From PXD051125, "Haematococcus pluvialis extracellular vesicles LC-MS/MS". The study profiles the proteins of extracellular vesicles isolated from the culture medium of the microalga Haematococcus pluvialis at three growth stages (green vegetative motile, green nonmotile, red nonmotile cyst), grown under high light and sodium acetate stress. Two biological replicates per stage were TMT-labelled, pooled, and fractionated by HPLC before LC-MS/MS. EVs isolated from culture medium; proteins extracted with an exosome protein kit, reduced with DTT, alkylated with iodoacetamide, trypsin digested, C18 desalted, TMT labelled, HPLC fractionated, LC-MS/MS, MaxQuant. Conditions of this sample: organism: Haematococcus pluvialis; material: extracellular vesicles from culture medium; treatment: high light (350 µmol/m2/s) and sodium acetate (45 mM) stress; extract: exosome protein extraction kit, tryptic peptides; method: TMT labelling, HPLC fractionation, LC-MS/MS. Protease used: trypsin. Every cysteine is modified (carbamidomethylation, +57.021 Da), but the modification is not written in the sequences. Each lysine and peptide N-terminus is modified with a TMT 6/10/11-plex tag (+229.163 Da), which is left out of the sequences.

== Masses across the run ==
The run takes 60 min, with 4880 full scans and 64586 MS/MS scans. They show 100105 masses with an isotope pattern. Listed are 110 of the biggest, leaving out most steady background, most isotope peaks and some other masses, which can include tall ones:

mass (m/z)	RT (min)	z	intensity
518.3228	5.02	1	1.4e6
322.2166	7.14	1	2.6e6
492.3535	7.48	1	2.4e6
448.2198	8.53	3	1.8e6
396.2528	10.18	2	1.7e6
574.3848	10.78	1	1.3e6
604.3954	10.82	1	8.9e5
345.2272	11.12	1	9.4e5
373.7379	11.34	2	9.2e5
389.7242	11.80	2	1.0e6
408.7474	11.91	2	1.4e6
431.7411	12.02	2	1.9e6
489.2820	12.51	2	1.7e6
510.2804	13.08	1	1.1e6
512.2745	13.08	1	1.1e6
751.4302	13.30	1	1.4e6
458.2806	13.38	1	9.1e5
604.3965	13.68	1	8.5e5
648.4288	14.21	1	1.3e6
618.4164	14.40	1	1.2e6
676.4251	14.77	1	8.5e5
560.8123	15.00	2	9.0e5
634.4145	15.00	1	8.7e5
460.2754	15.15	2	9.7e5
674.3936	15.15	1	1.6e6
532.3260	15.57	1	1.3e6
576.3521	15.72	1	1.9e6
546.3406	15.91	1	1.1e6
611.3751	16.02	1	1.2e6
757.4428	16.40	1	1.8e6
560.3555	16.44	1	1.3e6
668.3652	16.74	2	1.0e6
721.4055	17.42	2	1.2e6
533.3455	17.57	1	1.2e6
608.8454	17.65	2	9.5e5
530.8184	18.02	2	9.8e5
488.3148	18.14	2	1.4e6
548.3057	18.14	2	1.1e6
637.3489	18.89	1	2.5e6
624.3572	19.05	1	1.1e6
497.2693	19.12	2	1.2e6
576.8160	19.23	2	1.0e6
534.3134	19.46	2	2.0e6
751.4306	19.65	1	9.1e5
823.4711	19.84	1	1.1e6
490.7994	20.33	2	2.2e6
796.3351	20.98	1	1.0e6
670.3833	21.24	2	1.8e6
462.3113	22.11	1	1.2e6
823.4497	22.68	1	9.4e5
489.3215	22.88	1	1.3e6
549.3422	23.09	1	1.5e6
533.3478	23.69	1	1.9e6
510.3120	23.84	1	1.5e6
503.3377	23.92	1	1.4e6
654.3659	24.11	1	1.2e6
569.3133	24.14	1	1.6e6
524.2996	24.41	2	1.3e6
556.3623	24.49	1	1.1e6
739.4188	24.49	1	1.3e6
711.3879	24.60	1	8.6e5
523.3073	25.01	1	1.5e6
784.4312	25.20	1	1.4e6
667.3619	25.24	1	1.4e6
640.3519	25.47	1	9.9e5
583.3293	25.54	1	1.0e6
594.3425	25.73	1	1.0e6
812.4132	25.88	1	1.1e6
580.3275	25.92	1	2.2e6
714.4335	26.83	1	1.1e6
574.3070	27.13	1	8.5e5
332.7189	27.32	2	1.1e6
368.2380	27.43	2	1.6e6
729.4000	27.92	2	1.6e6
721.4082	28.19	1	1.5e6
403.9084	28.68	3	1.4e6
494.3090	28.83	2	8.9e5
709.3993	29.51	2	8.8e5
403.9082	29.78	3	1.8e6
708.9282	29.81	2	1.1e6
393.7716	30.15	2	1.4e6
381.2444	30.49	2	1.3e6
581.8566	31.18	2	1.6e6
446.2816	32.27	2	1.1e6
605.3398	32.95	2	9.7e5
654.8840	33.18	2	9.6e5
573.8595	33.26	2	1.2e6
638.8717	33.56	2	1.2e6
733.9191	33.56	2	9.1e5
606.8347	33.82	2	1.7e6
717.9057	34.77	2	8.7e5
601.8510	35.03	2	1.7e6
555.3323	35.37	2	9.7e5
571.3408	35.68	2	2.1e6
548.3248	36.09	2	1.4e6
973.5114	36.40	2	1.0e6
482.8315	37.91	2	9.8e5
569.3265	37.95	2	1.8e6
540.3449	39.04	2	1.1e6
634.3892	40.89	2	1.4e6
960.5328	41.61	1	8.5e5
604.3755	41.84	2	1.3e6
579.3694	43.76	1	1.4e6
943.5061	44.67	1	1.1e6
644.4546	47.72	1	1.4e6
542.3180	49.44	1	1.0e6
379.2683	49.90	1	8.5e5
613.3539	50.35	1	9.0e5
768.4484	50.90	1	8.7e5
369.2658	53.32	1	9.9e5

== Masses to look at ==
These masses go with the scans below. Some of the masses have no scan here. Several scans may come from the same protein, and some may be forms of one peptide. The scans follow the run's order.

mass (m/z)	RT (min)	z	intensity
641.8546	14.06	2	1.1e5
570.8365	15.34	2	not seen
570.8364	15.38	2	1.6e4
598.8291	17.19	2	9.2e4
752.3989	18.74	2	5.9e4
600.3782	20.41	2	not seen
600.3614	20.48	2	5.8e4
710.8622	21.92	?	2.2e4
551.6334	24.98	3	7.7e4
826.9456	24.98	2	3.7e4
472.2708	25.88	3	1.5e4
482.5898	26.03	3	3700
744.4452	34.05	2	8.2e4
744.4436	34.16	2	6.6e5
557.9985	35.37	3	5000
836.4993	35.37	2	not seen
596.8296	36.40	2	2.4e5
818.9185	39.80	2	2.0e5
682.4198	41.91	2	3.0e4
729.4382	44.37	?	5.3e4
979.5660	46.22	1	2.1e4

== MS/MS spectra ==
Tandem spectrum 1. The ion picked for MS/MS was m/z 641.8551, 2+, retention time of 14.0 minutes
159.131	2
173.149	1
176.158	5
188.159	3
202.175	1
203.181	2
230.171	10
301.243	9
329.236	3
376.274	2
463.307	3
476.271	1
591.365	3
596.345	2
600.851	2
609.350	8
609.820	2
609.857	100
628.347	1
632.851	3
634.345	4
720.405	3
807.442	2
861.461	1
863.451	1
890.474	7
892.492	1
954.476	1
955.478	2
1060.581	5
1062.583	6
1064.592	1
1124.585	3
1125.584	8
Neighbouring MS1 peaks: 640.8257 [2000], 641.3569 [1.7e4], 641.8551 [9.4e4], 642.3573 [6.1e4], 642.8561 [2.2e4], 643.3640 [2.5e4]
Peptide matches:
1. VM[+15.9949]SEQSK (90%)
Fragment ions:
159.131	2	?
173.149	1	?
176.158	5	?
188.159	3	?
202.175	1	?
203.181	2	?
230.171	10	tag ion
301.243	9	a1
329.236	3	b1
376.274	2	y1
463.307	3	y2
476.271	1	b2
591.365	3	y3
596.345	2	?
600.851	2	?
609.350	8	?
609.820	2	?
609.857	100	precursor-CH4SO 2+
628.347	1	b4-CH4SO
632.851	3	precursor-H2O 2+
634.345	4	?
720.405	3	y4
807.442	2	y5
861.461	1	?
863.451	1	?
890.474	7	y6-CH4SO
892.492	1	?
954.476	1	y6
955.478	2	?
1060.581	5	?
1062.583	6	?
1064.592	1	?
1124.585	3	?
1125.584	8	?

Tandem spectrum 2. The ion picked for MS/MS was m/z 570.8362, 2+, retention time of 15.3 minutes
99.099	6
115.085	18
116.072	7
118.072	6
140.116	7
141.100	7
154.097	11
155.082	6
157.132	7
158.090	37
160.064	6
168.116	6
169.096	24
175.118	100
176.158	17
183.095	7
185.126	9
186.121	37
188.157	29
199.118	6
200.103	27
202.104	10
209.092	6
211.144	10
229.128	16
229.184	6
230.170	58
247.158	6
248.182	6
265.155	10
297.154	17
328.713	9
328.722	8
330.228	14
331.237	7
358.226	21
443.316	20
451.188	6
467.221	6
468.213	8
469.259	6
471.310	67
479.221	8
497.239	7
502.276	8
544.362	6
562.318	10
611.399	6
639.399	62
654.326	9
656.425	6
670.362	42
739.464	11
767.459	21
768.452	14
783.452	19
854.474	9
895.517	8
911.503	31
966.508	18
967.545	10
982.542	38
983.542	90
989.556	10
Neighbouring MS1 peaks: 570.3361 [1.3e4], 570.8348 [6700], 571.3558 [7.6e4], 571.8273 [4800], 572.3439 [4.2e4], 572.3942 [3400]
Peptide matches:
1. GALPAQQAR (99%)
Fragment ions:
99.099	6	?
115.085	18	?
116.072	7	?
118.072	6	?
140.116	7	?
141.100	7	?
154.097	11	?
155.082	6	?
157.132	7	?
158.090	37	y1-NH3
160.064	6	?
168.116	6	?
169.096	24	?
175.118	100	y1
176.158	17	?
183.095	7	?
185.126	9	?
186.121	37	?
188.157	29	?
199.118	6	?
200.103	27	?
202.104	10	?
209.092	6	?
211.144	10	?
229.128	16	y2-NH3
229.184	6	?
230.170	58	tag ion
247.158	6	?
248.182	6	?
265.155	10	?
297.154	17	int(PAQ)
328.713	9	?
328.722	8	?
330.228	14	a2
331.237	7	?
358.226	21	b2
443.316	20	a3
451.188	6	?
467.221	6	?
468.213	8	?
469.259	6	?
471.310	67	b3
479.221	8	?
497.239	7	?
502.276	8	y4
544.362	6	?
562.318	10	precursor-NH3 2+
611.399	6	?
639.399	62	b5
654.326	9	?
656.425	6	?
670.362	42	y6
739.464	11	a6
767.459	21	b6
768.452	14	?
783.452	19	y7
854.474	9	y8
895.517	8	b7
911.503	31	?
966.508	18	?
967.545	10	?
982.542	38	?
983.542	90	?
989.556	10	?

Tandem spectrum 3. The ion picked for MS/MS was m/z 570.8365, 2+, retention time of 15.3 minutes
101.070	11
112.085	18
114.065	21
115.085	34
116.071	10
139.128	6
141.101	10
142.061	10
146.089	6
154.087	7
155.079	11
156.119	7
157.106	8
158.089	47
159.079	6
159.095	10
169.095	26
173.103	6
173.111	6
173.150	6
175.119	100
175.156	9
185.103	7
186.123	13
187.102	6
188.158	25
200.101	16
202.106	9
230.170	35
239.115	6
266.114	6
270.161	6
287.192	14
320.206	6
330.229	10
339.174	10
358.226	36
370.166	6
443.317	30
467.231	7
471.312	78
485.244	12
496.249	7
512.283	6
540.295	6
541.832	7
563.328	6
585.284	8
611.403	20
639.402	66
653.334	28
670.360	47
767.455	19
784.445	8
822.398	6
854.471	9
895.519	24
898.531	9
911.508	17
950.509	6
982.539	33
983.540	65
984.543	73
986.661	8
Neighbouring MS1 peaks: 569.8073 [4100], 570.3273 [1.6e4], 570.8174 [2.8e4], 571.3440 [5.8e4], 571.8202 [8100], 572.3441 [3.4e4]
The same precursor as scan 2 and at about the same time. Recurring here: scan 2's b2, b3, b5, b6, b7, y1, y6 and y8.
Peptide matches:
1. GALPAQQAR (99%)
Fragment ions:
101.070	11	imm. Q
112.085	18	imm. R-NH3
114.065	21	?
115.085	34	?
116.071	10	?
139.128	6	?
141.101	10	?
142.061	10	?
146.089	6	?
154.087	7	?
155.079	11	?
156.119	7	?
157.106	8	?
158.089	47	?
159.079	6	?
159.095	10	?
169.095	26	?
173.103	6	?
173.111	6	?
173.150	6	?
175.119	100	y1
175.156	9	?
185.103	7	?
186.123	13	?
187.102	6	?
188.158	25	?
200.101	16	?
202.106	9	?
230.170	35	tag ion
239.115	6	?
266.114	6	?
270.161	6	?
287.192	14	b1
320.206	6	?
330.229	10	a2
339.174	10	?
358.226	36	b2
370.166	6	?
443.317	30	a3
467.231	7	?
471.312	78	b3
485.244	12	y4-NH3
496.249	7	int(PAQQA)
512.283	6	?
540.295	6	?
541.832	7	?
563.328	6	?
585.284	8	?
611.403	20	a5
639.402	66	b5
653.334	28	y6-NH3
670.360	47	y6
767.455	19	b6
784.445	8	?
822.398	6	?
854.471	9	y8
895.519	24	b7
898.531	9	?
911.508	17	?
950.509	6	?
982.539	33	?
983.540	65	?
984.543	73	?
986.661	8	?

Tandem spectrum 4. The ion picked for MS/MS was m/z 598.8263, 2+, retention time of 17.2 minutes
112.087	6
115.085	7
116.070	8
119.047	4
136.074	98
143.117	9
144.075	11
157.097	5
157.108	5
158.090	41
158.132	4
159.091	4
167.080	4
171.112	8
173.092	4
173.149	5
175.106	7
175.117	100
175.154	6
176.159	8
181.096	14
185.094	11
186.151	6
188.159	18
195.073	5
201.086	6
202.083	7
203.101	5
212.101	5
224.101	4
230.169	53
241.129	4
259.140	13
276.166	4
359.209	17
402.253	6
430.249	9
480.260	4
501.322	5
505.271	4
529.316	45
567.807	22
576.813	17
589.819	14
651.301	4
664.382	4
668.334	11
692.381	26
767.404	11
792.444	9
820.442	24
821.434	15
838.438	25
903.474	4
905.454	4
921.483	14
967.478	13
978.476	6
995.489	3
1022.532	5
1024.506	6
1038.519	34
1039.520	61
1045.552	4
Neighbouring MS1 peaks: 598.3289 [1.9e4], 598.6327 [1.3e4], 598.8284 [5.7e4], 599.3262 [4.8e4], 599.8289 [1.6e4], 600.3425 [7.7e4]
Peptide matches:
1. EAVYQTTR (99%)
Fragment ions:
112.087	6	imm. R-NH3
115.085	7	?
116.070	8	?
119.047	4	?
136.074	98	imm. Y
143.117	9	int(AV-CO)
144.075	11	?
157.097	5	?
157.108	5	y1-H2O
158.090	41	y1-NH3
158.132	4	?
159.091	4	?
167.080	4	?
171.112	8	int(AV)
173.092	4	?
173.149	5	?
175.106	7	int(TT-CO)
175.117	100	y1
175.154	6	?
176.159	8	?
181.096	14	?
185.094	11	?
186.151	6	?
188.159	18	?
195.073	5	?
201.086	6	?
202.083	7	?
203.101	5	int(TT)
212.101	5	?
224.101	4	?
230.169	53	tag ion
241.129	4	?
259.140	13	y2-NH3
276.166	4	y2
359.209	17	b1
402.253	6	a2
430.249	9	b2
480.260	4	?
501.322	5	a3
505.271	4	y4
529.316	45	b3
567.807	22	?
576.813	17	?
589.819	14	precursor-H2O 2+
651.301	4	y5-NH3
664.382	4	a4
668.334	11	y5
692.381	26	b4
767.404	11	y6
792.444	9	a5
820.442	24	b5
821.434	15	?
838.438	25	y7
903.474	4	b6-H2O
905.454	4	?
921.483	14	b6
967.478	13	?
978.476	6	?
995.489	3	?
1022.532	5	b7
1024.506	6	?
1038.519	34	?
1039.520	61	?
1045.552	4	?

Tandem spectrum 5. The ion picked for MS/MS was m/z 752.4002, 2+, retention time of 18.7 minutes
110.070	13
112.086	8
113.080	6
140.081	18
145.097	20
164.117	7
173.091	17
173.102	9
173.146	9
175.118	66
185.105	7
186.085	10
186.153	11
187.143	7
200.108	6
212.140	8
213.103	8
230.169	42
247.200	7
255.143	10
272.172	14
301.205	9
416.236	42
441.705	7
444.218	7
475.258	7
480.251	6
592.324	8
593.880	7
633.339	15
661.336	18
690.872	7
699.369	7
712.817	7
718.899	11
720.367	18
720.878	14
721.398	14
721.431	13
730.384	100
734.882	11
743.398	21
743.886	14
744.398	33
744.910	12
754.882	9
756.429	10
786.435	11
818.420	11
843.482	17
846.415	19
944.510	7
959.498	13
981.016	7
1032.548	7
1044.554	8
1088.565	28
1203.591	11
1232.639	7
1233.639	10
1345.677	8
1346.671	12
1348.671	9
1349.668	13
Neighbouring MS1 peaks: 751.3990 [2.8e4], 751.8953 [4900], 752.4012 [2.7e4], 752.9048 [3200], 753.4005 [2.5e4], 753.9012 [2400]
Peptide matches:
1. ADGSTGQLTATPR (99%)
Fragment ions:
110.070	13	?
112.086	8	imm. R-NH3
113.080	6	?
140.081	18	?
145.097	20	?
164.117	7	?
173.091	17	?
173.102	9	?
173.146	9	?
175.118	66	y1
185.105	7	?
186.085	10	?
186.153	11	?
187.143	7	?
200.108	6	?
212.140	8	?
213.103	8	?
230.169	42	tag ion
247.200	7	?
255.143	10	y2-NH3
272.172	14	y2
301.205	9	b1
416.236	42	b2
441.705	7	?
444.218	7	?
475.258	7	?
480.251	6	?
592.324	8	?
593.880	7	?
633.339	15	a5
661.336	18	b5
690.872	7	?
699.369	7	?
712.817	7	?
718.899	11	?
720.367	18	?
720.878	14	?
721.398	14	?
721.431	13	?
730.384	100	?
734.882	11	?
743.398	21	precursor-H2O 2+
743.886	14	precursor-NH3 2+
744.398	33	?
744.910	12	?
754.882	9	?
756.429	10	?
786.435	11	y7
818.420	11	a7
843.482	17	y8
846.415	19	b7
944.510	7	y9
959.498	13	b8
981.016	7	?
1032.548	7	?
1044.554	8	?
1088.565	28	y11
1203.591	11	y12
1232.639	7	b11
1233.639	10	b11 13C
1345.677	8	?
1346.671	12	?
1348.671	9	?
1349.668	13	?

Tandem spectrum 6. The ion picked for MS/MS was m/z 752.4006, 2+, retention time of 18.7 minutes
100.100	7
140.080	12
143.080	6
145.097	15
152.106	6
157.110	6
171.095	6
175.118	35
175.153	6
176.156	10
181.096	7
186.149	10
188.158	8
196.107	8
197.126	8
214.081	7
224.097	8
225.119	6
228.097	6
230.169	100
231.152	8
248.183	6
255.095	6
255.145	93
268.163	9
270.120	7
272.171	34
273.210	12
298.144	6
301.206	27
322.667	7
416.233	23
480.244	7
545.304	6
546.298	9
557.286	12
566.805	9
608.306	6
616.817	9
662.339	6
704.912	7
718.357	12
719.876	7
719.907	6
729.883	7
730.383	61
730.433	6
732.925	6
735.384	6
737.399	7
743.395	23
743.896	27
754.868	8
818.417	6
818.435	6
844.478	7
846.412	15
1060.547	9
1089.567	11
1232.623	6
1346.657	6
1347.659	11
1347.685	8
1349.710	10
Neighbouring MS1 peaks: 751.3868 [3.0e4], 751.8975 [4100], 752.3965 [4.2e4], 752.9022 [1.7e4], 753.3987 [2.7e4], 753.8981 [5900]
The same precursor as scan 5 and at about the same time. Shared peaks include scan 5's b1, b2, b7, b11, y1 and y2.
Peptide matches:
1. ADGSTGQLTATPR (99%)
Fragment ions:
100.100	7	?
140.080	12	?
143.080	6	?
145.097	15	?
152.106	6	?
157.110	6	?
171.095	6	?
175.118	35	y1
175.153	6	?
176.156	10	?
181.096	7	?
186.149	10	?
188.158	8	?
196.107	8	?
197.126	8	?
214.081	7	?
224.097	8	?
225.119	6	?
228.097	6	?
230.169	100	tag ion
231.152	8	?
248.183	6	?
255.095	6	?
255.145	93	y2-NH3
268.163	9	?
270.120	7	?
272.171	34	y2
273.210	12	a1
298.144	6	?
301.206	27	b1
322.667	7	?
416.233	23	b2
480.244	7	?
545.304	6	y5
546.298	9	?
557.286	12	?
566.805	9	?
608.306	6	?
616.817	9	?
662.339	6	?
704.912	7	?
718.357	12	b6
719.876	7	?
719.907	6	?
729.883	7	?
730.383	61	?
730.433	6	?
732.925	6	?
735.384	6	?
737.399	7	?
743.395	23	precursor-H2O 2+
743.896	27	precursor-NH3 2+
754.868	8	?
818.417	6	a7
818.435	6	?
844.478	7	?
846.412	15	b7
1060.547	9	b9
1089.567	11	?
1232.623	6	b11
1346.657	6	?
1347.659	11	?
1347.685	8	?
1349.710	10	?

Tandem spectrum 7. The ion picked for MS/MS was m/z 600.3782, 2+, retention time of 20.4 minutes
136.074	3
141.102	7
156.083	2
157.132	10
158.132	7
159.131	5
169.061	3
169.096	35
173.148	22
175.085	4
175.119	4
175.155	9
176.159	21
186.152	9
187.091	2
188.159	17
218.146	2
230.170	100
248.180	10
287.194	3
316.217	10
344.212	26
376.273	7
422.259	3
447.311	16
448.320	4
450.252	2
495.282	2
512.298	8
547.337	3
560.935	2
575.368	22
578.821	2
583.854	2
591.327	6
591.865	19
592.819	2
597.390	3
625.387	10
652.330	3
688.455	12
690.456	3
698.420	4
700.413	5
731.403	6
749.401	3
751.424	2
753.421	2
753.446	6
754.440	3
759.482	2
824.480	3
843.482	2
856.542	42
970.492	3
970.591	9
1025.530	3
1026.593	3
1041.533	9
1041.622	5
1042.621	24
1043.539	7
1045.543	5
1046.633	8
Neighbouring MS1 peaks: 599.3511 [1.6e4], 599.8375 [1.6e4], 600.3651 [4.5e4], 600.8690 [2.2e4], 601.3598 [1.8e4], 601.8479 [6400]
Peptide matches:
1. NPAIQAK (99%)
Fragment ions:
136.074	3	?
141.102	7	?
156.083	2	?
157.132	10	?
158.132	7	?
159.131	5	?
169.061	3	?
169.096	35	?
173.148	22	?
175.085	4	?
175.119	4	?
175.155	9	?
176.159	21	?
186.152	9	?
187.091	2	?
188.159	17	?
218.146	2	?
230.170	100	tag ion
248.180	10	?
287.194	3	?
316.217	10	a1
344.212	26	b1
376.273	7	y1
422.259	3	?
447.311	16	y2
448.320	4	?
450.252	2	?
495.282	2	b3-NH3
512.298	8	b3
547.337	3	?
560.935	2	?
575.368	22	y3
578.821	2	?
583.854	2	?
591.327	6	?
591.865	19	precursor-NH3 2+
592.819	2	?
597.390	3	a4
625.387	10	b4
652.330	3	?
688.455	12	y4
690.456	3	?
698.420	4	?
700.413	5	?
731.403	6	?
749.401	3	?
751.424	2	?
753.421	2	?
753.446	6	b5
754.440	3	?
759.482	2	y5
824.480	3	b6
843.482	2	?
856.542	42	y6
970.492	3	?
970.591	9	?
1025.530	3	?
1026.593	3	?
1041.533	9	?
1041.622	5	?
1042.621	24	?
1043.539	7	?
1045.543	5	?
1046.633	8	?

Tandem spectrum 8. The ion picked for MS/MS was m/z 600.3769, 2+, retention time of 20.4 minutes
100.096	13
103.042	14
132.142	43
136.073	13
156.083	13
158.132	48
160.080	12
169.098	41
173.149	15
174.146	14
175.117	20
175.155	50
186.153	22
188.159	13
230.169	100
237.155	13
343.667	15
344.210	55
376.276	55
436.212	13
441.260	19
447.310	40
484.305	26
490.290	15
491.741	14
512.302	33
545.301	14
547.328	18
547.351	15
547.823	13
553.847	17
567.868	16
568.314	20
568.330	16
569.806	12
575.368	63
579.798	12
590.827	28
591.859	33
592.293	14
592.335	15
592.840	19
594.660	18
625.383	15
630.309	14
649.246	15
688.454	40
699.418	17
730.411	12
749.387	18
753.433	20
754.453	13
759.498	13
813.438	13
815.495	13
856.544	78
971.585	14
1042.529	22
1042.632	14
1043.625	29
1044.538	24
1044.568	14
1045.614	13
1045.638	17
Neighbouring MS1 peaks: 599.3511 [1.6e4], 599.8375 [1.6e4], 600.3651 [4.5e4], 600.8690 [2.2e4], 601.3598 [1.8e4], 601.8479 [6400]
Same precursor as scan 7 and at about the same time. The peaks in common include that scan's b4, b5, y1, y2, y3, y4, y5 and y6.
Peptide matches:
1. NPAIQAK (99%)
Fragment ions:
100.096	13	?
103.042	14	?
132.142	43	?
136.073	13	?
156.083	13	?
158.132	48	?
160.080	12	?
169.098	41	?
173.149	15	?
174.146	14	?
175.117	20	?
175.155	50	?
186.153	22	?
188.159	13	?
230.169	100	tag ion
237.155	13	?
343.667	15	?
344.210	55	b1
376.276	55	y1
436.212	13	?
441.260	19	b2
447.310	40	y2
484.305	26	a3
490.290	15	?
491.741	14	?
512.302	33	b3
545.301	14	?
547.328	18	?
547.351	15	?
547.823	13	?
553.847	17	?
567.868	16	?
568.314	20	?
568.330	16	?
569.806	12	?
575.368	63	y3
579.798	12	?
590.827	28	?
591.859	33	precursor-NH3 2+
592.293	14	?
592.335	15	?
592.840	19	?
594.660	18	?
625.383	15	b4
630.309	14	?
649.246	15	?
688.454	40	y4
699.418	17	?
730.411	12	?
749.387	18	?
753.433	20	b5
754.453	13	?
759.498	13	y5
813.438	13	?
815.495	13	?
856.544	78	y6
971.585	14	?
1042.529	22	?
1042.632	14	?
1043.625	29	?
1044.538	24	?
1044.568	14	?
1045.614	13	?
1045.638	17	?

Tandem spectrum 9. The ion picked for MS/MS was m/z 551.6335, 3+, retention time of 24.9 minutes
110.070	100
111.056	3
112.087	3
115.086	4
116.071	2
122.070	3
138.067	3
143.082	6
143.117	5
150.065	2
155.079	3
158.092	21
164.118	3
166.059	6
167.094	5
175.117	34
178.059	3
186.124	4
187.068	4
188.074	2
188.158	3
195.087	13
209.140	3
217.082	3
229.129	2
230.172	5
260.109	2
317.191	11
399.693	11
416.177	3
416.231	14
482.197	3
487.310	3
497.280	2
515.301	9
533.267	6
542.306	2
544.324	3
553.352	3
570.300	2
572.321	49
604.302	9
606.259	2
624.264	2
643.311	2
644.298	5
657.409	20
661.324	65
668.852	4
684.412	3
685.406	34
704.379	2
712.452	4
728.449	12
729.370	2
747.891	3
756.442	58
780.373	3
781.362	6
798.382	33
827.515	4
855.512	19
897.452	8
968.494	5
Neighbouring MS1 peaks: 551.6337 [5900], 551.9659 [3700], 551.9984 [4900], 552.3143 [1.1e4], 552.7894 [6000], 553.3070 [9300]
Peptide matches:
1. ADVGIAVHGATDAAR (99%)
Fragment ions:
110.070	100	imm. H
111.056	3	?
112.087	3	imm. R-NH3
115.086	4	int(AA-CO)
116.071	2	?
122.070	3	?
138.067	3	?
143.082	6	int(AA)
143.117	5	?
150.065	2	?
155.079	3	?
158.092	21	y1-NH3
164.118	3	?
166.059	6	?
167.094	5	int(HG-CO)
175.117	34	y1
178.059	3	?
186.124	4	?
187.068	4	?
188.074	2	?
188.158	3	?
195.087	13	int(HG)
209.140	3	?
217.082	3	int(TD)
229.129	2	y2-NH3
230.172	5	?
260.109	2	?
317.191	11	y3
399.693	11	y8 2+
416.177	3	?
416.231	14	b2
482.197	3	?
487.310	3	a3
497.280	2	?
515.301	9	b3
533.267	6	y5
542.306	2	?
544.324	3	a4
553.352	3	?
570.300	2	?
572.321	49	b4
604.302	9	y6
606.259	2	?
624.264	2	?
643.311	2	y7-H2O
644.298	5	y7-NH3
657.409	20	a5
661.324	65	y7
668.852	4	b12 2+
684.412	3	?
685.406	34	b5
704.379	2	b13 2+
712.452	4	?
728.449	12	a6
729.370	2	?
747.891	3	?
756.442	58	b6
780.373	3	y8-H2O
781.362	6	y8-NH3
798.382	33	y8
827.515	4	a7
855.512	19	b7
897.452	8	y9
968.494	5	y10

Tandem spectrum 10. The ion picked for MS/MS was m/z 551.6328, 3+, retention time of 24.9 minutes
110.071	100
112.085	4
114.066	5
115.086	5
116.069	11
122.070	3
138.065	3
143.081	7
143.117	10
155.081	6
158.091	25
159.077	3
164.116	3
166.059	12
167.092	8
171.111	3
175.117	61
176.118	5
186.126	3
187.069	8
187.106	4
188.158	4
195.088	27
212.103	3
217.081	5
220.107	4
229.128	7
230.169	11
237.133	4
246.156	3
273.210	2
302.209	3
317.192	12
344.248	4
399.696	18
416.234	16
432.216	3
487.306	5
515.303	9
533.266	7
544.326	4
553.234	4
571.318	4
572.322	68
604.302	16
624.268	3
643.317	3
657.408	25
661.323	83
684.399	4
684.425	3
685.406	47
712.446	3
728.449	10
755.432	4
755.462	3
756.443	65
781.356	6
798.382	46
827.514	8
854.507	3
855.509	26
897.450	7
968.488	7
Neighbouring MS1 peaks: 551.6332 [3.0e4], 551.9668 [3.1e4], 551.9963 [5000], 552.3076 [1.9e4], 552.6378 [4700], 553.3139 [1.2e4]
The same precursor as scan 9 and at about the same time. The peaks in common include that scan's y3, y5, y6, y7, y8, y8 2+, y9 and y10.
Peptide matches:
1. ADVGIAVHGATDAAR (99%)
Fragment ions:
110.071	100	imm. H
112.085	4	imm. R-NH3
114.066	5	?
115.086	5	int(AA-CO)
116.069	11	?
122.070	3	?
138.065	3	?
143.081	7	int(AA)
143.117	10	int(GI-CO)
155.081	6	?
158.091	25	y1-NH3
159.077	3	int(DA-CO)
164.116	3	?
166.059	12	?
167.092	8	int(HG-CO)
171.111	3	int(GI)
175.117	61	y1
176.118	5	?
186.126	3	?
187.069	8	int(DA)
187.106	4	?
188.158	4	?
195.088	27	int(HG)
212.103	3	?
217.081	5	int(TD)
220.107	4	?
229.128	7	y2-NH3
230.169	11	tag ion
237.133	4	int(VH)
246.156	3	y2
273.210	2	a1
302.209	3	?
317.192	12	y3
344.248	4	?
399.696	18	y8 2+
416.234	16	b2
432.216	3	y4
487.306	5	a3
515.303	9	b3
533.266	7	y5
544.326	4	a4
553.234	4	?
571.318	4	?
572.322	68	b4
604.302	16	y6
624.268	3	?
643.317	3	y7-H2O
657.408	25	a5
661.323	83	y7
684.399	4	?
684.425	3	?
685.406	47	b5
712.446	3	?
728.449	10	a6
755.432	4	?
755.462	3	?
756.443	65	b6
781.356	6	y8-NH3
798.382	46	y8
827.514	8	a7
854.507	3	?
855.509	26	b7
897.450	7	y9
968.488	7	y10

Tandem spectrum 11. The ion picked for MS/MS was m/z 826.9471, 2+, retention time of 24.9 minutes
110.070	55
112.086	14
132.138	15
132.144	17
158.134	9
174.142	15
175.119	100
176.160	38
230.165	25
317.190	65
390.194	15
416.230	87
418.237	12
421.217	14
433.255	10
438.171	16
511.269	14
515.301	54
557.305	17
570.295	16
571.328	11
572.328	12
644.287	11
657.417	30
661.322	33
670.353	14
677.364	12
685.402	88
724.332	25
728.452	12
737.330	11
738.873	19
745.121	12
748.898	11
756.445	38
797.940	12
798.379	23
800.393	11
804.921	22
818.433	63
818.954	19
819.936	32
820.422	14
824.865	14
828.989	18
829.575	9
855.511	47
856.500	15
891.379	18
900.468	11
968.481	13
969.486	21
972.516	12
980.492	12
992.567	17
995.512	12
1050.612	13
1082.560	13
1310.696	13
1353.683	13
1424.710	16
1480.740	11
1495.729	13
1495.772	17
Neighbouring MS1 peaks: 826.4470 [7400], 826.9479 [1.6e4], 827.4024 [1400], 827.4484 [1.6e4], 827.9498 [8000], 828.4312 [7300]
The same neutral mass as scan 9, in a different charge state and at about the same time. Shared peaks include scan 9's b5, b6, b7, y1, y3, y7, y8 and y10.
Peptide matches:
1. ADVGIAVHGATDAAR (99%)
Fragment ions:
110.070	55	imm. H
112.086	14	imm. R-NH3
132.138	15	?
132.144	17	?
158.134	9	?
174.142	15	?
175.119	100	y1
176.160	38	?
230.165	25	?
317.190	65	y3
390.194	15	?
416.230	87	b2
418.237	12	?
421.217	14	?
433.255	10	?
438.171	16	?
511.269	14	?
515.301	54	b3
557.305	17	?
570.295	16	?
571.328	11	?
572.328	12	b4
644.287	11	y7-NH3
657.417	30	?
661.322	33	y7
670.353	14	?
677.364	12	?
685.402	88	b5
724.332	25	?
728.452	12	?
737.330	11	?
738.873	19	?
745.121	12	?
748.898	11	?
756.445	38	b6
797.940	12	?
798.379	23	y8
800.393	11	?
804.921	22	?
818.433	63	precursor-NH3 2+
818.954	19	?
819.936	32	?
820.422	14	?
824.865	14	?
828.989	18	?
829.575	9	?
855.511	47	b7
856.500	15	?
891.379	18	?
900.468	11	?
968.481	13	y10
969.486	21	?
972.516	12	?
980.492	12	?
992.567	17	b8
995.512	12	?
1050.612	13	?
1082.560	13	?
1310.696	13	?
1353.683	13	?
1424.710	16	?
1480.740	11	?
1495.729	13	?
1495.772	17	?

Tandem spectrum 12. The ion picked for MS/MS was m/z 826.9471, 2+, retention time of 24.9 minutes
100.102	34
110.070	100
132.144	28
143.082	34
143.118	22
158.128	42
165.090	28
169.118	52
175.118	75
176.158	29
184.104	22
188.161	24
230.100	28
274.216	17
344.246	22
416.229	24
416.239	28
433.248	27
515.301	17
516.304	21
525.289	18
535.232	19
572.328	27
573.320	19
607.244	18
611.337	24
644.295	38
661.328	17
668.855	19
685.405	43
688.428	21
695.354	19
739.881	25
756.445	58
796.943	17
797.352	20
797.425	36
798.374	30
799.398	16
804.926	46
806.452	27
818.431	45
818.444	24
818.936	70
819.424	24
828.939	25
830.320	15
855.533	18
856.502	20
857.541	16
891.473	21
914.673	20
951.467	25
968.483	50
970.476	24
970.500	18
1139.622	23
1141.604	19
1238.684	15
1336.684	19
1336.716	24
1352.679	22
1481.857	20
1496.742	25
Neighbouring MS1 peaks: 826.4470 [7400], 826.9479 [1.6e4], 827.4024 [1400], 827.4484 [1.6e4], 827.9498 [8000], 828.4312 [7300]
The same precursor as scan 11 and at about the same time. Recurring here: that scan's b3, b4, b5, b6, y1, y7, y8 and y10.
Peptide matches:
1. ADVGIAVHGATDAAR (99%)
Fragment ions:
100.102	34	?
110.070	100	imm. H
132.144	28	?
143.082	34	?
143.118	22	?
158.128	42	?
165.090	28	?
169.118	52	?
175.118	75	y1
176.158	29	?
184.104	22	?
188.161	24	?
230.100	28	?
274.216	17	?
344.246	22	?
416.229	24	?
416.239	28	b2
433.248	27	?
515.301	17	b3
516.304	21	b9-H2O 2+
525.289	18	?
535.232	19	?
572.328	27	b4
573.320	19	?
607.244	18	?
611.337	24	b11 2+
644.295	38	y7-NH3
661.328	17	y7
668.855	19	b12 2+
685.405	43	b5
688.428	21	?
695.354	19	?
739.881	25	b14 2+
756.445	58	b6
796.943	17	?
797.352	20	?
797.425	36	?
798.374	30	y8
799.398	16	?
804.926	46	?
806.452	27	?
818.431	45	precursor-NH3 2+
818.444	24	?
818.936	70	precursor-NH3 2+ 13C
819.424	24	?
828.939	25	?
830.320	15	?
855.533	18	?
856.502	20	?
857.541	16	?
891.473	21	?
914.673	20	?
951.467	25	y10-NH3
968.483	50	y10
970.476	24	?
970.500	18	?
1139.622	23	?
1141.604	19	?
1238.684	15	?
1336.684	19	?
1336.716	24	b12
1352.679	22	y14
1481.857	20	?
1496.742	25	?

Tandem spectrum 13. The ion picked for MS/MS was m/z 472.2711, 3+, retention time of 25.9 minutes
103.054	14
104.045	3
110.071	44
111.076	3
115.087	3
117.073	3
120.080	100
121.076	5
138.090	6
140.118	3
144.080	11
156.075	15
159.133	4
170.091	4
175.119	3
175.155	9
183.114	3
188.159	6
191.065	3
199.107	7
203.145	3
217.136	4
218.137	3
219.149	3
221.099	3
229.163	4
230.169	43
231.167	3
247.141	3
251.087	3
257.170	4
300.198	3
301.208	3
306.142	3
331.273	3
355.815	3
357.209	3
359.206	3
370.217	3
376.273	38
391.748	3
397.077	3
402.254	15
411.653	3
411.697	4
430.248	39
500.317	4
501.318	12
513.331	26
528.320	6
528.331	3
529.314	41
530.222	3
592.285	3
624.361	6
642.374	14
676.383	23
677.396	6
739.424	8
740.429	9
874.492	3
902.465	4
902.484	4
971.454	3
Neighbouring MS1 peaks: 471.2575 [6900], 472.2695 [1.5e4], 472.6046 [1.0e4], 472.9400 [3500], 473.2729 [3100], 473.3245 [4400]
Peptide matches:
1. AEVFPEHK (99%)
Fragment ions:
103.054	14	?
104.045	3	?
110.071	44	imm. H
111.076	3	imm. H 13C
115.087	3	?
117.073	3	?
120.080	100	imm. F
121.076	5	?
138.090	6	?
140.118	3	?
144.080	11	?
156.075	15	?
159.133	4	?
170.091	4	?
175.119	3	?
175.155	9	?
183.114	3	?
188.159	6	?
191.065	3	?
199.107	7	?
203.145	3	?
217.136	4	?
218.137	3	?
219.149	3	int(VF-CO)
221.099	3	?
229.163	4	?
230.169	43	tag ion
231.167	3	?
247.141	3	int(VF)
251.087	3	?
257.170	4	y2 2+
300.198	3	?
301.208	3	b1
306.142	3	?
331.273	3	?
355.815	3	?
357.209	3	?
359.206	3	?
370.217	3	y4 2+
376.273	38	y1
391.748	3	?
397.077	3	?
402.254	15	a2
411.653	3	?
411.697	4	?
430.248	39	b2
500.317	4	?
501.318	12	a3
513.331	26	y2
528.320	6	?
528.331	3	?
529.314	41	b3
530.222	3	?
592.285	3	?
624.361	6	y3-H2O
642.374	14	y3
676.383	23	b4
677.396	6	?
739.424	8	y4
740.429	9	?
874.492	3	?
902.465	4	?
902.484	4	b6
971.454	3	?

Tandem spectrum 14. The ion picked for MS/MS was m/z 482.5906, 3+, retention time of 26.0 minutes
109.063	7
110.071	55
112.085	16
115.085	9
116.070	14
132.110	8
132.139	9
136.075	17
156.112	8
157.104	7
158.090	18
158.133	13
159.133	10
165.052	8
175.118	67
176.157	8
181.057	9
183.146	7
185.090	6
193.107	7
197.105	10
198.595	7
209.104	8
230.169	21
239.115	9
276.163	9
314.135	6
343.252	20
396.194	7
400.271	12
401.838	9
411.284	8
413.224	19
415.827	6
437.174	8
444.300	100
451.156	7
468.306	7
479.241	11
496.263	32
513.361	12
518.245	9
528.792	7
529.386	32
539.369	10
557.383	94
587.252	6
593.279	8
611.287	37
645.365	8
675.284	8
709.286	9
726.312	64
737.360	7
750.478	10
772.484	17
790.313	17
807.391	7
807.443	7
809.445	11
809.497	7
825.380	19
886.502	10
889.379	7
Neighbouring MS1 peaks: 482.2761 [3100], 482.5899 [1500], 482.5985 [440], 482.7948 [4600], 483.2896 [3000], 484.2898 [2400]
Peptide matches:
1. LTIVDDM[+15.9949]HTR (99%)
Fragment ions:
109.063	7	?
110.071	55	imm. H
112.085	16	imm. R-NH3
115.085	9	?
116.070	14	?
132.110	8	?
132.139	9	?
136.075	17	?
156.112	8	?
157.104	7	?
158.090	18	y1-NH3
158.133	13	?
159.133	10	?
165.052	8	?
175.118	67	y1
176.157	8	?
181.057	9	?
183.146	7	?
185.090	6	?
193.107	7	?
197.105	10	?
198.595	7	?
209.104	8	?
230.169	21	tag ion
239.115	9	int(HT)
276.163	9	y2
314.135	6	?
343.252	20	b1
396.194	7	y3-NH3
400.271	12	?
401.838	9	?
411.284	8	?
413.224	19	y3
415.827	6	?
437.174	8	?
444.300	100	b2
451.156	7	?
468.306	7	?
479.241	11	?
496.263	32	y4-CH4SO
513.361	12	?
518.245	9	?
528.792	7	?
529.386	32	a3
539.369	10	b3-H2O
557.383	94	b3
587.252	6	?
593.279	8	?
611.287	37	y5-CH4SO
645.365	8	?
675.284	8	y5
709.286	9	?
726.312	64	y6-CH4SO
737.360	7	?
750.478	10	?
772.484	17	?
790.313	17	y6
807.391	7	?
807.443	7	?
809.445	11	?
809.497	7	?
825.380	19	y7-CH4SO
886.502	10	b6
889.379	7	y7

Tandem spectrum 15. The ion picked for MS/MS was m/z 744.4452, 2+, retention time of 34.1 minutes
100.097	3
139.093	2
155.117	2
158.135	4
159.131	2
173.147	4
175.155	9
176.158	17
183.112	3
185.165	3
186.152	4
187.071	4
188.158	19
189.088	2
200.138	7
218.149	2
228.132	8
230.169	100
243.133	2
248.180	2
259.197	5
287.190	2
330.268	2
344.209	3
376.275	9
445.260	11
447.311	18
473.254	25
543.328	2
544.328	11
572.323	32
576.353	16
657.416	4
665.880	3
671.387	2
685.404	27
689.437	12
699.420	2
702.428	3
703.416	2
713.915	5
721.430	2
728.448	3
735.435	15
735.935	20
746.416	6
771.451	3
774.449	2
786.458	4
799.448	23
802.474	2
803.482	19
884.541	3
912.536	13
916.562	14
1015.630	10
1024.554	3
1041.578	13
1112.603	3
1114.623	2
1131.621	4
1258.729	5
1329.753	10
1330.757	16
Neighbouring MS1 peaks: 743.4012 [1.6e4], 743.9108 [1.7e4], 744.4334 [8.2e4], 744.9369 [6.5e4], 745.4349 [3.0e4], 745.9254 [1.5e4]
Peptide matches:
1. GGEVINIEAK (99%)
Fragment ions:
100.097	3	?
139.093	2	?
155.117	2	?
158.135	4	?
159.131	2	?
173.147	4	?
175.155	9	?
176.158	17	?
183.112	3	?
185.165	3	?
186.152	4	?
187.071	4	int(GE)
188.158	19	?
189.088	2	?
200.138	7	int(IN-CO)
218.149	2	?
228.132	8	int(IN)
230.169	100	tag ion
243.133	2	int(IE)
248.180	2	?
259.197	5	a1
287.190	2	b1
330.268	2	?
344.209	3	b2
376.275	9	y1
445.260	11	a3
447.311	18	y2
473.254	25	b3
543.328	2	?
544.328	11	a4
572.323	32	b4
576.353	16	y3
657.416	4	?
665.880	3	?
671.387	2	?
685.404	27	b5
689.437	12	y4
699.420	2	?
702.428	3	?
703.416	2	?
713.915	5	?
721.430	2	?
728.448	3	?
735.435	15	precursor-H2O 2+
735.935	20	precursor-NH3 2+
746.416	6	?
771.451	3	a6
774.449	2	?
786.458	4	y5-NH3
799.448	23	b6
802.474	2	?
803.482	19	y5
884.541	3	a7
912.536	13	b7
916.562	14	y6
1015.630	10	y7
1024.554	3	b8-NH3
1041.578	13	b8
1112.603	3	b9
1114.623	2	?
1131.621	4	?
1258.729	5	?
1329.753	10	?
1330.757	16	?

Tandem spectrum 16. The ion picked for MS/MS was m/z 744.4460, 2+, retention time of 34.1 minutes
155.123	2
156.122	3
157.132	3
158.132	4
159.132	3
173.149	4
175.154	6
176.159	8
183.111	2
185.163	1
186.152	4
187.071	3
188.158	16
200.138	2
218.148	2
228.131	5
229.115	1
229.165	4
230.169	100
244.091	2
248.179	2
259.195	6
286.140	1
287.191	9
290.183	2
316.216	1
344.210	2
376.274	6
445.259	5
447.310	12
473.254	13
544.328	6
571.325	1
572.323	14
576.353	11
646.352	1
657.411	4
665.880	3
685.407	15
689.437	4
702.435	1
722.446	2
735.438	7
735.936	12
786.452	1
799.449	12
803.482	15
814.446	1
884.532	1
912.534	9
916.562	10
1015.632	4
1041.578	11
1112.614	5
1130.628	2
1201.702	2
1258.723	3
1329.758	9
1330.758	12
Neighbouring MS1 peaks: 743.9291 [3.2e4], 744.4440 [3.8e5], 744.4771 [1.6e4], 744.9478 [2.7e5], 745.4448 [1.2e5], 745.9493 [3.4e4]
The same precursor as scan 15 and at about the same time. The peaks in common include scan 15's b9, y1, y2, y3, y4, y5, y6 and y7.
Peptide matches:
1. GGEVINIEAK (99%)
Fragment ions:
155.123	2	?
156.122	3	?
157.132	3	?
158.132	4	?
159.132	3	?
173.149	4	?
175.154	6	?
176.159	8	?
183.111	2	?
185.163	1	?
186.152	4	?
187.071	3	int(GE)
188.158	16	?
200.138	2	int(IN-CO)
218.148	2	?
228.131	5	int(IN)
229.115	1	?
229.165	4	?
230.169	100	tag ion
244.091	2	?
248.179	2	?
259.195	6	a1
286.140	1	int(GEV)
287.191	9	b1
290.183	2	?
316.216	1	a2
344.210	2	b2
376.274	6	y1
445.259	5	a3
447.310	12	y2
473.254	13	b3
544.328	6	a4
571.325	1	?
572.323	14	b4
576.353	11	y3
646.352	1	?
657.411	4	a5
665.880	3	?
685.407	15	b5
689.437	4	y4
702.435	1	?
722.446	2	?
735.438	7	precursor-H2O 2+
735.936	12	precursor-NH3 2+
786.452	1	y5-NH3
799.449	12	b6
803.482	15	y5
814.446	1	?
884.532	1	a7
912.534	9	b7
916.562	10	y6
1015.632	4	y7
1041.578	11	b8
1112.614	5	b9
1130.628	2	?
1201.702	2	y9
1258.723	3	?
1329.758	9	?
1330.758	12	?

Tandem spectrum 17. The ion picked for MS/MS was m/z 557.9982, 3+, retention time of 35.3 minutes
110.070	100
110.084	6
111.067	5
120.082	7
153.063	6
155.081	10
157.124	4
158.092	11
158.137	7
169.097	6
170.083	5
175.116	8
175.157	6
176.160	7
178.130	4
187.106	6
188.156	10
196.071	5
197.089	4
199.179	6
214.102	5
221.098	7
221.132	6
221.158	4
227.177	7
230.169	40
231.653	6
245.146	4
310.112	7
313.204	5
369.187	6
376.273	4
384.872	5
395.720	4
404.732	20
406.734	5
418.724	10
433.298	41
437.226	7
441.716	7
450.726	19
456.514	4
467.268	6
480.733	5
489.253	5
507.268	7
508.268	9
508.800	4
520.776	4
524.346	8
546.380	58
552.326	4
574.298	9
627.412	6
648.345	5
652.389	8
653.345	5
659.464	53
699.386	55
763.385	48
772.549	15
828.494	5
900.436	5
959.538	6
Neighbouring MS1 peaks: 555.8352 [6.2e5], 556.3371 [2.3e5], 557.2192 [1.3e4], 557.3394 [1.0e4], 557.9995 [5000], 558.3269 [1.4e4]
Peptide matches:
1. M[+15.9949]ITGDHLLIGK (99%)
Fragment ions:
110.070	100	imm. H
110.084	6	?
111.067	5	?
120.082	7	?
153.063	6	?
155.081	10	?
157.124	4	?
158.092	11	?
158.137	7	?
169.097	6	?
170.083	5	?
175.116	8	?
175.157	6	?
176.160	7	?
178.130	4	?
187.106	6	?
188.156	10	?
196.071	5	?
197.089	4	?
199.179	6	int(LL-CO)
214.102	5	?
221.098	7	?
221.132	6	?
221.158	4	?
227.177	7	int(LL)
230.169	40	tag ion
231.653	6	?
245.146	4	?
310.112	7	int(GDH)
313.204	5	?
369.187	6	?
376.273	4	y1
384.872	5	?
395.720	4	?
404.732	20	?
406.734	5	?
418.724	10	?
433.298	41	y2
437.226	7	?
441.716	7	b6-H2O 2+
450.726	19	b6 2+
456.514	4	?
467.268	6	?
480.733	5	?
489.253	5	?
507.268	7	b7 2+
508.268	9	?
508.800	4	?
520.776	4	?
524.346	8	?
546.380	58	y3
552.326	4	precursor-NH3 3+
574.298	9	?
627.412	6	?
648.345	5	?
652.389	8	?
653.345	5	?
659.464	53	y4
699.386	55	b5-CH4SO
763.385	48	b5
772.549	15	y5
828.494	5	?
900.436	5	b6
959.538	6	?

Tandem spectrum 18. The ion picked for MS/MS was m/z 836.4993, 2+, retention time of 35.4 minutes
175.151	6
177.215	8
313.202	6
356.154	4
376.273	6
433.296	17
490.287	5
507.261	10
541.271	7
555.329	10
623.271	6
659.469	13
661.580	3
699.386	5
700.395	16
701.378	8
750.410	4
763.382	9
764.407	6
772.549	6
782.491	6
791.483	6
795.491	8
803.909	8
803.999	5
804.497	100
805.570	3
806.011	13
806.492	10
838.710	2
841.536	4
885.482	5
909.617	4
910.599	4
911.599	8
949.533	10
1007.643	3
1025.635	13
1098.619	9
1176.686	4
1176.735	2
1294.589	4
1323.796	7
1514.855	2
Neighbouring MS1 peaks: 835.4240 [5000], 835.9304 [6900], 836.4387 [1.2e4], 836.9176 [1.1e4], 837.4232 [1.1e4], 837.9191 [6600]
Same neutral mass as scan 17, in a different charge state and at about the same time. The peaks in common include scan 17's b5, b7 2+, y1, y2, y4 and y5.
Peptide matches:
1. M[+15.9949]ITGDHLLIGK (99%)
Fragment ions:
175.151	6	?
177.215	8	?
313.202	6	?
356.154	4	?
376.273	6	y1
433.296	17	y2
490.287	5	b2
507.261	10	b7 2+
541.271	7	?
555.329	10	?
623.271	6	?
659.469	13	y4
661.580	3	?
699.386	5	b5-CH4SO
700.395	16	?
701.378	8	?
750.410	4	?
763.382	9	b5
764.407	6	?
772.549	6	y5
782.491	6	?
791.483	6	?
795.491	8	?
803.909	8	?
803.999	5	?
804.497	100	precursor-CH4SO 2+
805.570	3	?
806.011	13	?
806.492	10	?
838.710	2	?
841.536	4	?
885.482	5	?
909.617	4	y6
910.599	4	?
911.599	8	?
949.533	10	b7-CH4SO
1007.643	3	?
1025.635	13	?
1098.619	9	?
1176.686	4	?
1176.735	2	?
1294.589	4	?
1323.796	7	?
1514.855	2	?

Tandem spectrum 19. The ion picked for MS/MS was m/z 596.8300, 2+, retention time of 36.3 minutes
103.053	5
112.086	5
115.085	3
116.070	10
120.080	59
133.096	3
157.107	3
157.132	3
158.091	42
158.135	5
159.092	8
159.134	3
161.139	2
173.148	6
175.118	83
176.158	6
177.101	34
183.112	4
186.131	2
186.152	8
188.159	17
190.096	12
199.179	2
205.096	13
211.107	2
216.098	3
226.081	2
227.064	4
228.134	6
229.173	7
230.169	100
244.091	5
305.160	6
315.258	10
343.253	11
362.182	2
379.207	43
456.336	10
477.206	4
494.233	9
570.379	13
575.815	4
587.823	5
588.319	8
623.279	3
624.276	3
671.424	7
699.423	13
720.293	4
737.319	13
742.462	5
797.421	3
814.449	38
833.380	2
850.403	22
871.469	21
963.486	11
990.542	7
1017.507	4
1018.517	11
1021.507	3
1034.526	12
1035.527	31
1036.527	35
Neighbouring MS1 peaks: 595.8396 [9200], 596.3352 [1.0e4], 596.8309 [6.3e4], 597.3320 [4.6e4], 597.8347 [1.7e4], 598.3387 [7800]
Peptide matches:
1. ILNEDGFR (99%)
Fragment ions:
103.053	5	?
112.086	5	imm. R-NH3
115.085	3	?
116.070	10	?
120.080	59	imm. F
133.096	3	?
157.107	3	y1-H2O
157.132	3	?
158.091	42	y1-NH3
158.135	5	?
159.092	8	?
159.134	3	?
161.139	2	?
173.148	6	?
175.118	83	y1
176.158	6	?
177.101	34	int(GF-CO)
183.112	4	?
186.131	2	?
186.152	8	?
188.159	17	?
190.096	12	?
199.179	2	?
205.096	13	int(GF)
211.107	2	?
216.098	3	int(NE-CO)
226.081	2	int(NE-H2O)
227.064	4	?
228.134	6	int(LN)
229.173	7	?
230.169	100	tag ion
244.091	5	int(NE)
305.160	6	y2-NH3
315.258	10	a1
343.253	11	b1
362.182	2	y3-NH3
379.207	43	y3
456.336	10	b2
477.206	4	y4-NH3
494.233	9	y4
570.379	13	b3
575.815	4	?
587.823	5	precursor-H2O 2+
588.319	8	precursor-NH3 2+
623.279	3	y5
624.276	3	?
671.424	7	a4
699.423	13	b4
720.293	4	y6-NH3
737.319	13	y6
742.462	5	?
797.421	3	b5-NH3
814.449	38	b5
833.380	2	y7-NH3
850.403	22	y7
871.469	21	b6
963.486	11	?
990.542	7	?
1017.507	4	?
1018.517	11	?
1021.507	3	?
1034.526	12	?
1035.527	31	?
1036.527	35	?

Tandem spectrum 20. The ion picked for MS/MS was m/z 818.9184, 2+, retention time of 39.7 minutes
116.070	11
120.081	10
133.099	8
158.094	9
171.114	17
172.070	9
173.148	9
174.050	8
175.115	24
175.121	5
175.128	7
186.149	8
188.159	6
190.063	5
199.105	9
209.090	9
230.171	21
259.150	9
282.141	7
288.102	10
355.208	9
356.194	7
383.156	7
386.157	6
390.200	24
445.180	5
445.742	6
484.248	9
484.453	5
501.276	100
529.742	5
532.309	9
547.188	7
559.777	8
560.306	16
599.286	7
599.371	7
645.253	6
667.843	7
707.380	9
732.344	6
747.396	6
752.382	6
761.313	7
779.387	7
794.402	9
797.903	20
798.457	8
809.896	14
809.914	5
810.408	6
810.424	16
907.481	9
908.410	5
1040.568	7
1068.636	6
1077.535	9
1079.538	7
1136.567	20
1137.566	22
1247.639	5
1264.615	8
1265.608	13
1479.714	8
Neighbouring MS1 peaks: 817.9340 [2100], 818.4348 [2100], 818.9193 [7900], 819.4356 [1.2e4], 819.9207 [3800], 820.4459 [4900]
Peptide matches:
1. CGLFSLNDQPTR (99%)
Fragment ions:
116.070	11	?
120.081	10	imm. F
133.099	8	?
158.094	9	y1-NH3
171.114	17	int(GL)
172.070	9	?
173.148	9	?
174.050	8	?
175.115	24	?
175.121	5	y1
175.128	7	?
186.149	8	?
188.159	6	?
190.063	5	?
199.105	9	?
209.090	9	?
230.171	21	tag ion
259.150	9	?
282.141	7	?
288.102	10	?
355.208	9	y3-H2O
356.194	7	y3-NH3
383.156	7	?
386.157	6	?
390.200	24	b1
445.180	5	?
445.742	6	?
484.248	9	y4-NH3
484.453	5	?
501.276	100	y4
529.742	5	?
532.309	9	a3
547.188	7	?
559.777	8	?
560.306	16	b3
599.286	7	y5-NH3
599.371	7	?
645.253	6	?
667.843	7	?
707.380	9	b4
732.344	6	?
747.396	6	?
752.382	6	?
761.313	7	?
779.387	7	?
794.402	9	b5
797.903	20	?
798.457	8	?
809.896	14	?
809.914	5	precursor-H2O 2+
810.408	6	precursor-NH3 2+
810.424	16	?
907.481	9	b6
908.410	5	?
1040.568	7	?
1068.636	6	?
1077.535	9	y9
1079.538	7	?
1136.567	20	b8
1137.566	22	b8 13C
1247.639	5	y11
1264.615	8	b9
1265.608	13	?
1479.714	8	?

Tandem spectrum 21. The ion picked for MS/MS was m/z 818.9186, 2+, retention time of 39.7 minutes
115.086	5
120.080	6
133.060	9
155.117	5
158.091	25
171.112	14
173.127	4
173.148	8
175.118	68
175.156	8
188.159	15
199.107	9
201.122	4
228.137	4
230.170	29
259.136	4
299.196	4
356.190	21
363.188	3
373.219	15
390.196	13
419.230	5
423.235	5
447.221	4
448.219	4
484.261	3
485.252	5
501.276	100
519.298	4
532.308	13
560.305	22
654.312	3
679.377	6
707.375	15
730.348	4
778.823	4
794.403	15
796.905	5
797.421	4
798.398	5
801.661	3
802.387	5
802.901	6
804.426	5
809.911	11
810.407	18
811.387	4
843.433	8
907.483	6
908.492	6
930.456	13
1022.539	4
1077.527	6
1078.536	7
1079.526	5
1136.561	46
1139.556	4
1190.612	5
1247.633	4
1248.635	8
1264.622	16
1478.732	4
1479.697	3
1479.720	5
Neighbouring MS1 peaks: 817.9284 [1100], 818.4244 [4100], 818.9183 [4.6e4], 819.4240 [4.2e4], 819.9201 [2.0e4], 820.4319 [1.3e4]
Same precursor as scan 20 and at about the same time. Shared peaks include scan 20's b5, b6, b8, b9, y1, y4, y9 and y11.
Peptide matches:
1. CGLFSLNDQPTR (99%)
Fragment ions:
115.086	5	?
120.080	6	imm. F
133.060	9	?
155.117	5	?
158.091	25	y1-NH3
171.112	14	int(GL)
173.127	4	int(SL-CO)
173.148	8	?
175.118	68	y1
175.156	8	?
188.159	15	?
199.107	9	int(PT)
201.122	4	int(SL)
228.137	4	?
230.170	29	tag ion
259.136	4	y2-NH3
299.196	4	?
356.190	21	y3-NH3
363.188	3	?
373.219	15	y3
390.196	13	b1
419.230	5	a2
423.235	5	?
447.221	4	b2
448.219	4	?
484.261	3	?
485.252	5	?
501.276	100	y4
519.298	4	?
532.308	13	a3
560.305	22	b3
654.312	3	?
679.377	6	a4
707.375	15	b4
730.348	4	y6
778.823	4	?
794.403	15	b5
796.905	5	?
797.421	4	?
798.398	5	?
801.661	3	?
802.387	5	?
802.901	6	?
804.426	5	?
809.911	11	precursor-H2O 2+
810.407	18	precursor-NH3 2+
811.387	4	?
843.433	8	y7
907.483	6	b6
908.492	6	b6 13C
930.456	13	y8
1022.539	4	?
1077.527	6	y9
1078.536	7	y9 13C
1079.526	5	?
1136.561	46	b8
1139.556	4	?
1190.612	5	y10
1247.633	4	y11
1248.635	8	?
1264.622	16	b9
1478.732	4	?
1479.697	3	?
1479.720	5	?

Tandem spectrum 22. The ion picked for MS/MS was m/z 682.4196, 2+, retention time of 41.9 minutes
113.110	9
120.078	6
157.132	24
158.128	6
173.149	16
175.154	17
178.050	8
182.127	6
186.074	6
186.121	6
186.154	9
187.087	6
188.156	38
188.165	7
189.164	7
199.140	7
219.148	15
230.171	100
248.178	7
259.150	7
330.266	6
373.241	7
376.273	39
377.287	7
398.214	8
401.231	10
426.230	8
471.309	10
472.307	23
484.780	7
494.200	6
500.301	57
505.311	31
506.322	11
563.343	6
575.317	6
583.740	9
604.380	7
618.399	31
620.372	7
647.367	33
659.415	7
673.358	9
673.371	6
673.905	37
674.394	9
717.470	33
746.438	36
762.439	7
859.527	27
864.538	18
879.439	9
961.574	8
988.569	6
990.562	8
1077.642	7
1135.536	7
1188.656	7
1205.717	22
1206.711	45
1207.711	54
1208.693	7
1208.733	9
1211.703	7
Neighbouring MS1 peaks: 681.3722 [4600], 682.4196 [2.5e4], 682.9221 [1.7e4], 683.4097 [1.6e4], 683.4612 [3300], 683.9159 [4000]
Peptide matches:
1. GNVFVLEK (99%)
Fragment ions:
113.110	9	?
120.078	6	imm. F
157.132	24	?
158.128	6	?
173.149	16	?
175.154	17	?
178.050	8	?
182.127	6	?
186.074	6	?
186.121	6	?
186.154	9	?
187.087	6	?
188.156	38	?
188.165	7	?
189.164	7	?
199.140	7	?
219.148	15	?
230.171	100	tag ion
248.178	7	?
259.150	7	?
330.266	6	?
373.241	7	a2
376.273	39	y1
377.287	7	?
398.214	8	?
401.231	10	b2
426.230	8	?
471.309	10	?
472.307	23	a3
484.780	7	?
494.200	6	?
500.301	57	b3
505.311	31	y2
506.322	11	?
563.343	6	?
575.317	6	?
583.740	9	?
604.380	7	?
618.399	31	y3
620.372	7	?
647.367	33	b4
659.415	7	?
673.358	9	?
673.371	6	?
673.905	37	precursor-NH3 2+
674.394	9	?
717.470	33	y4
746.438	36	b5
762.439	7	?
859.527	27	b6
864.538	18	y5
879.439	9	?
961.574	8	?
988.569	6	b7
990.562	8	?
1077.642	7	y7
1135.536	7	?
1188.656	7	?
1205.717	22	?
1206.711	45	?
1207.711	54	?
1208.693	7	?
1208.733	9	?
1211.703	7	?

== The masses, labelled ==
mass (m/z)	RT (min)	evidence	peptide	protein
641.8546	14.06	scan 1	VM[+15.9949]SEQSK	Succinate--CoA ligase [ADP-forming] subunit alpha, mitochondrial (A0A699ZPF0)
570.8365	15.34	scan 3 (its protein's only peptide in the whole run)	GALPAQQAR	Dynein heavy chain linker domain-containing protein (A0A699ZKL7) (rests on one peptide)
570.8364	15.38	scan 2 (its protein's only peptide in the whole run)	GALPAQQAR	Dynein heavy chain linker domain-containing protein (A0A699ZKL7) (rests on one peptide)
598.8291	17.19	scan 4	EAVYQTTR	Succinate--CoA ligase [ADP-forming] subunit alpha, mitochondrial (A0A699ZPF0)
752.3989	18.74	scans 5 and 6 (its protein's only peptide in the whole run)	ADGSTGQLTATPR	Hint domain-containing protein (A0A699ZLH4) (rests on one peptide)
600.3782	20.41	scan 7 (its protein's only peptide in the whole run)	NPAIQAK	Cytochrome P450 (A0A6A0A0N9) (rests on one peptide)
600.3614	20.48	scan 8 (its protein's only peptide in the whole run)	NPAIQAK	Cytochrome P450 (A0A6A0A0N9) (rests on one peptide)
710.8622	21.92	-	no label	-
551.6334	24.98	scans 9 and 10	ADVGIAVHGATDAAR	Plasma membrane ATPase (A0A699ZWQ4)
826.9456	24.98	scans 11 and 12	ADVGIAVHGATDAAR	Plasma membrane ATPase (A0A699ZWQ4)
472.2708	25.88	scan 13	AEVFPEHK	Plasma membrane ATPase (A0A699ZWQ4)
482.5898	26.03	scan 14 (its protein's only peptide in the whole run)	LTIVDDM[+15.9949]HTR	Cytokinin riboside 5'-monophosphate phosphoribohydrolase (A0A699ZQR8) (rests on one peptide)
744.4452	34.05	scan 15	GGEVINIEAK	Plasma membrane ATPase (A0A699ZWQ4)
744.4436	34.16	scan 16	GGEVINIEAK	Plasma membrane ATPase (A0A699ZWQ4)
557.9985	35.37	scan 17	M[+15.9949]ITGDHLLIGK	Plasma membrane ATPase (A0A699ZWQ4)
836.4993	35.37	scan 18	M[+15.9949]ITGDHLLIGK	Plasma membrane ATPase (A0A699ZWQ4)
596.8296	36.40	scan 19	ILNEDGFR	Plasma membrane ATPase (A0A699ZWQ4)
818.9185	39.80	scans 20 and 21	CGLFSLNDQPTR	Plasma membrane ATPase (A0A699ZWQ4)
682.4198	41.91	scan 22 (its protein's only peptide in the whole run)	GNVFVLEK	PAP_fibrillin domain-containing protein (A0A699YU76) (rests on one peptide)
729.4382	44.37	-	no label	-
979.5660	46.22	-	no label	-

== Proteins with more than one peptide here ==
- Scans 1 and 4: 2 peptides of Succinate--CoA ligase [ADP-forming] subunit alpha, mitochondrial (HaLaN_17954, A0A699ZPF0, Haematococcus lacustris). These scans cover residues 101-107 and 151-158 of its 297 residues.
- Scans 9, 10, 11, 12, 13, 15, 16, 17, 18, 19, 20 and 21: 6 peptides of Plasma membrane ATPase (HaLaN_20182, A0A699ZWQ4, Haematococcus lacustris). These scans cover residues 58-67, 442-452, 527-534, 564-578, 706-717 and 931-938 of its 1041 residues.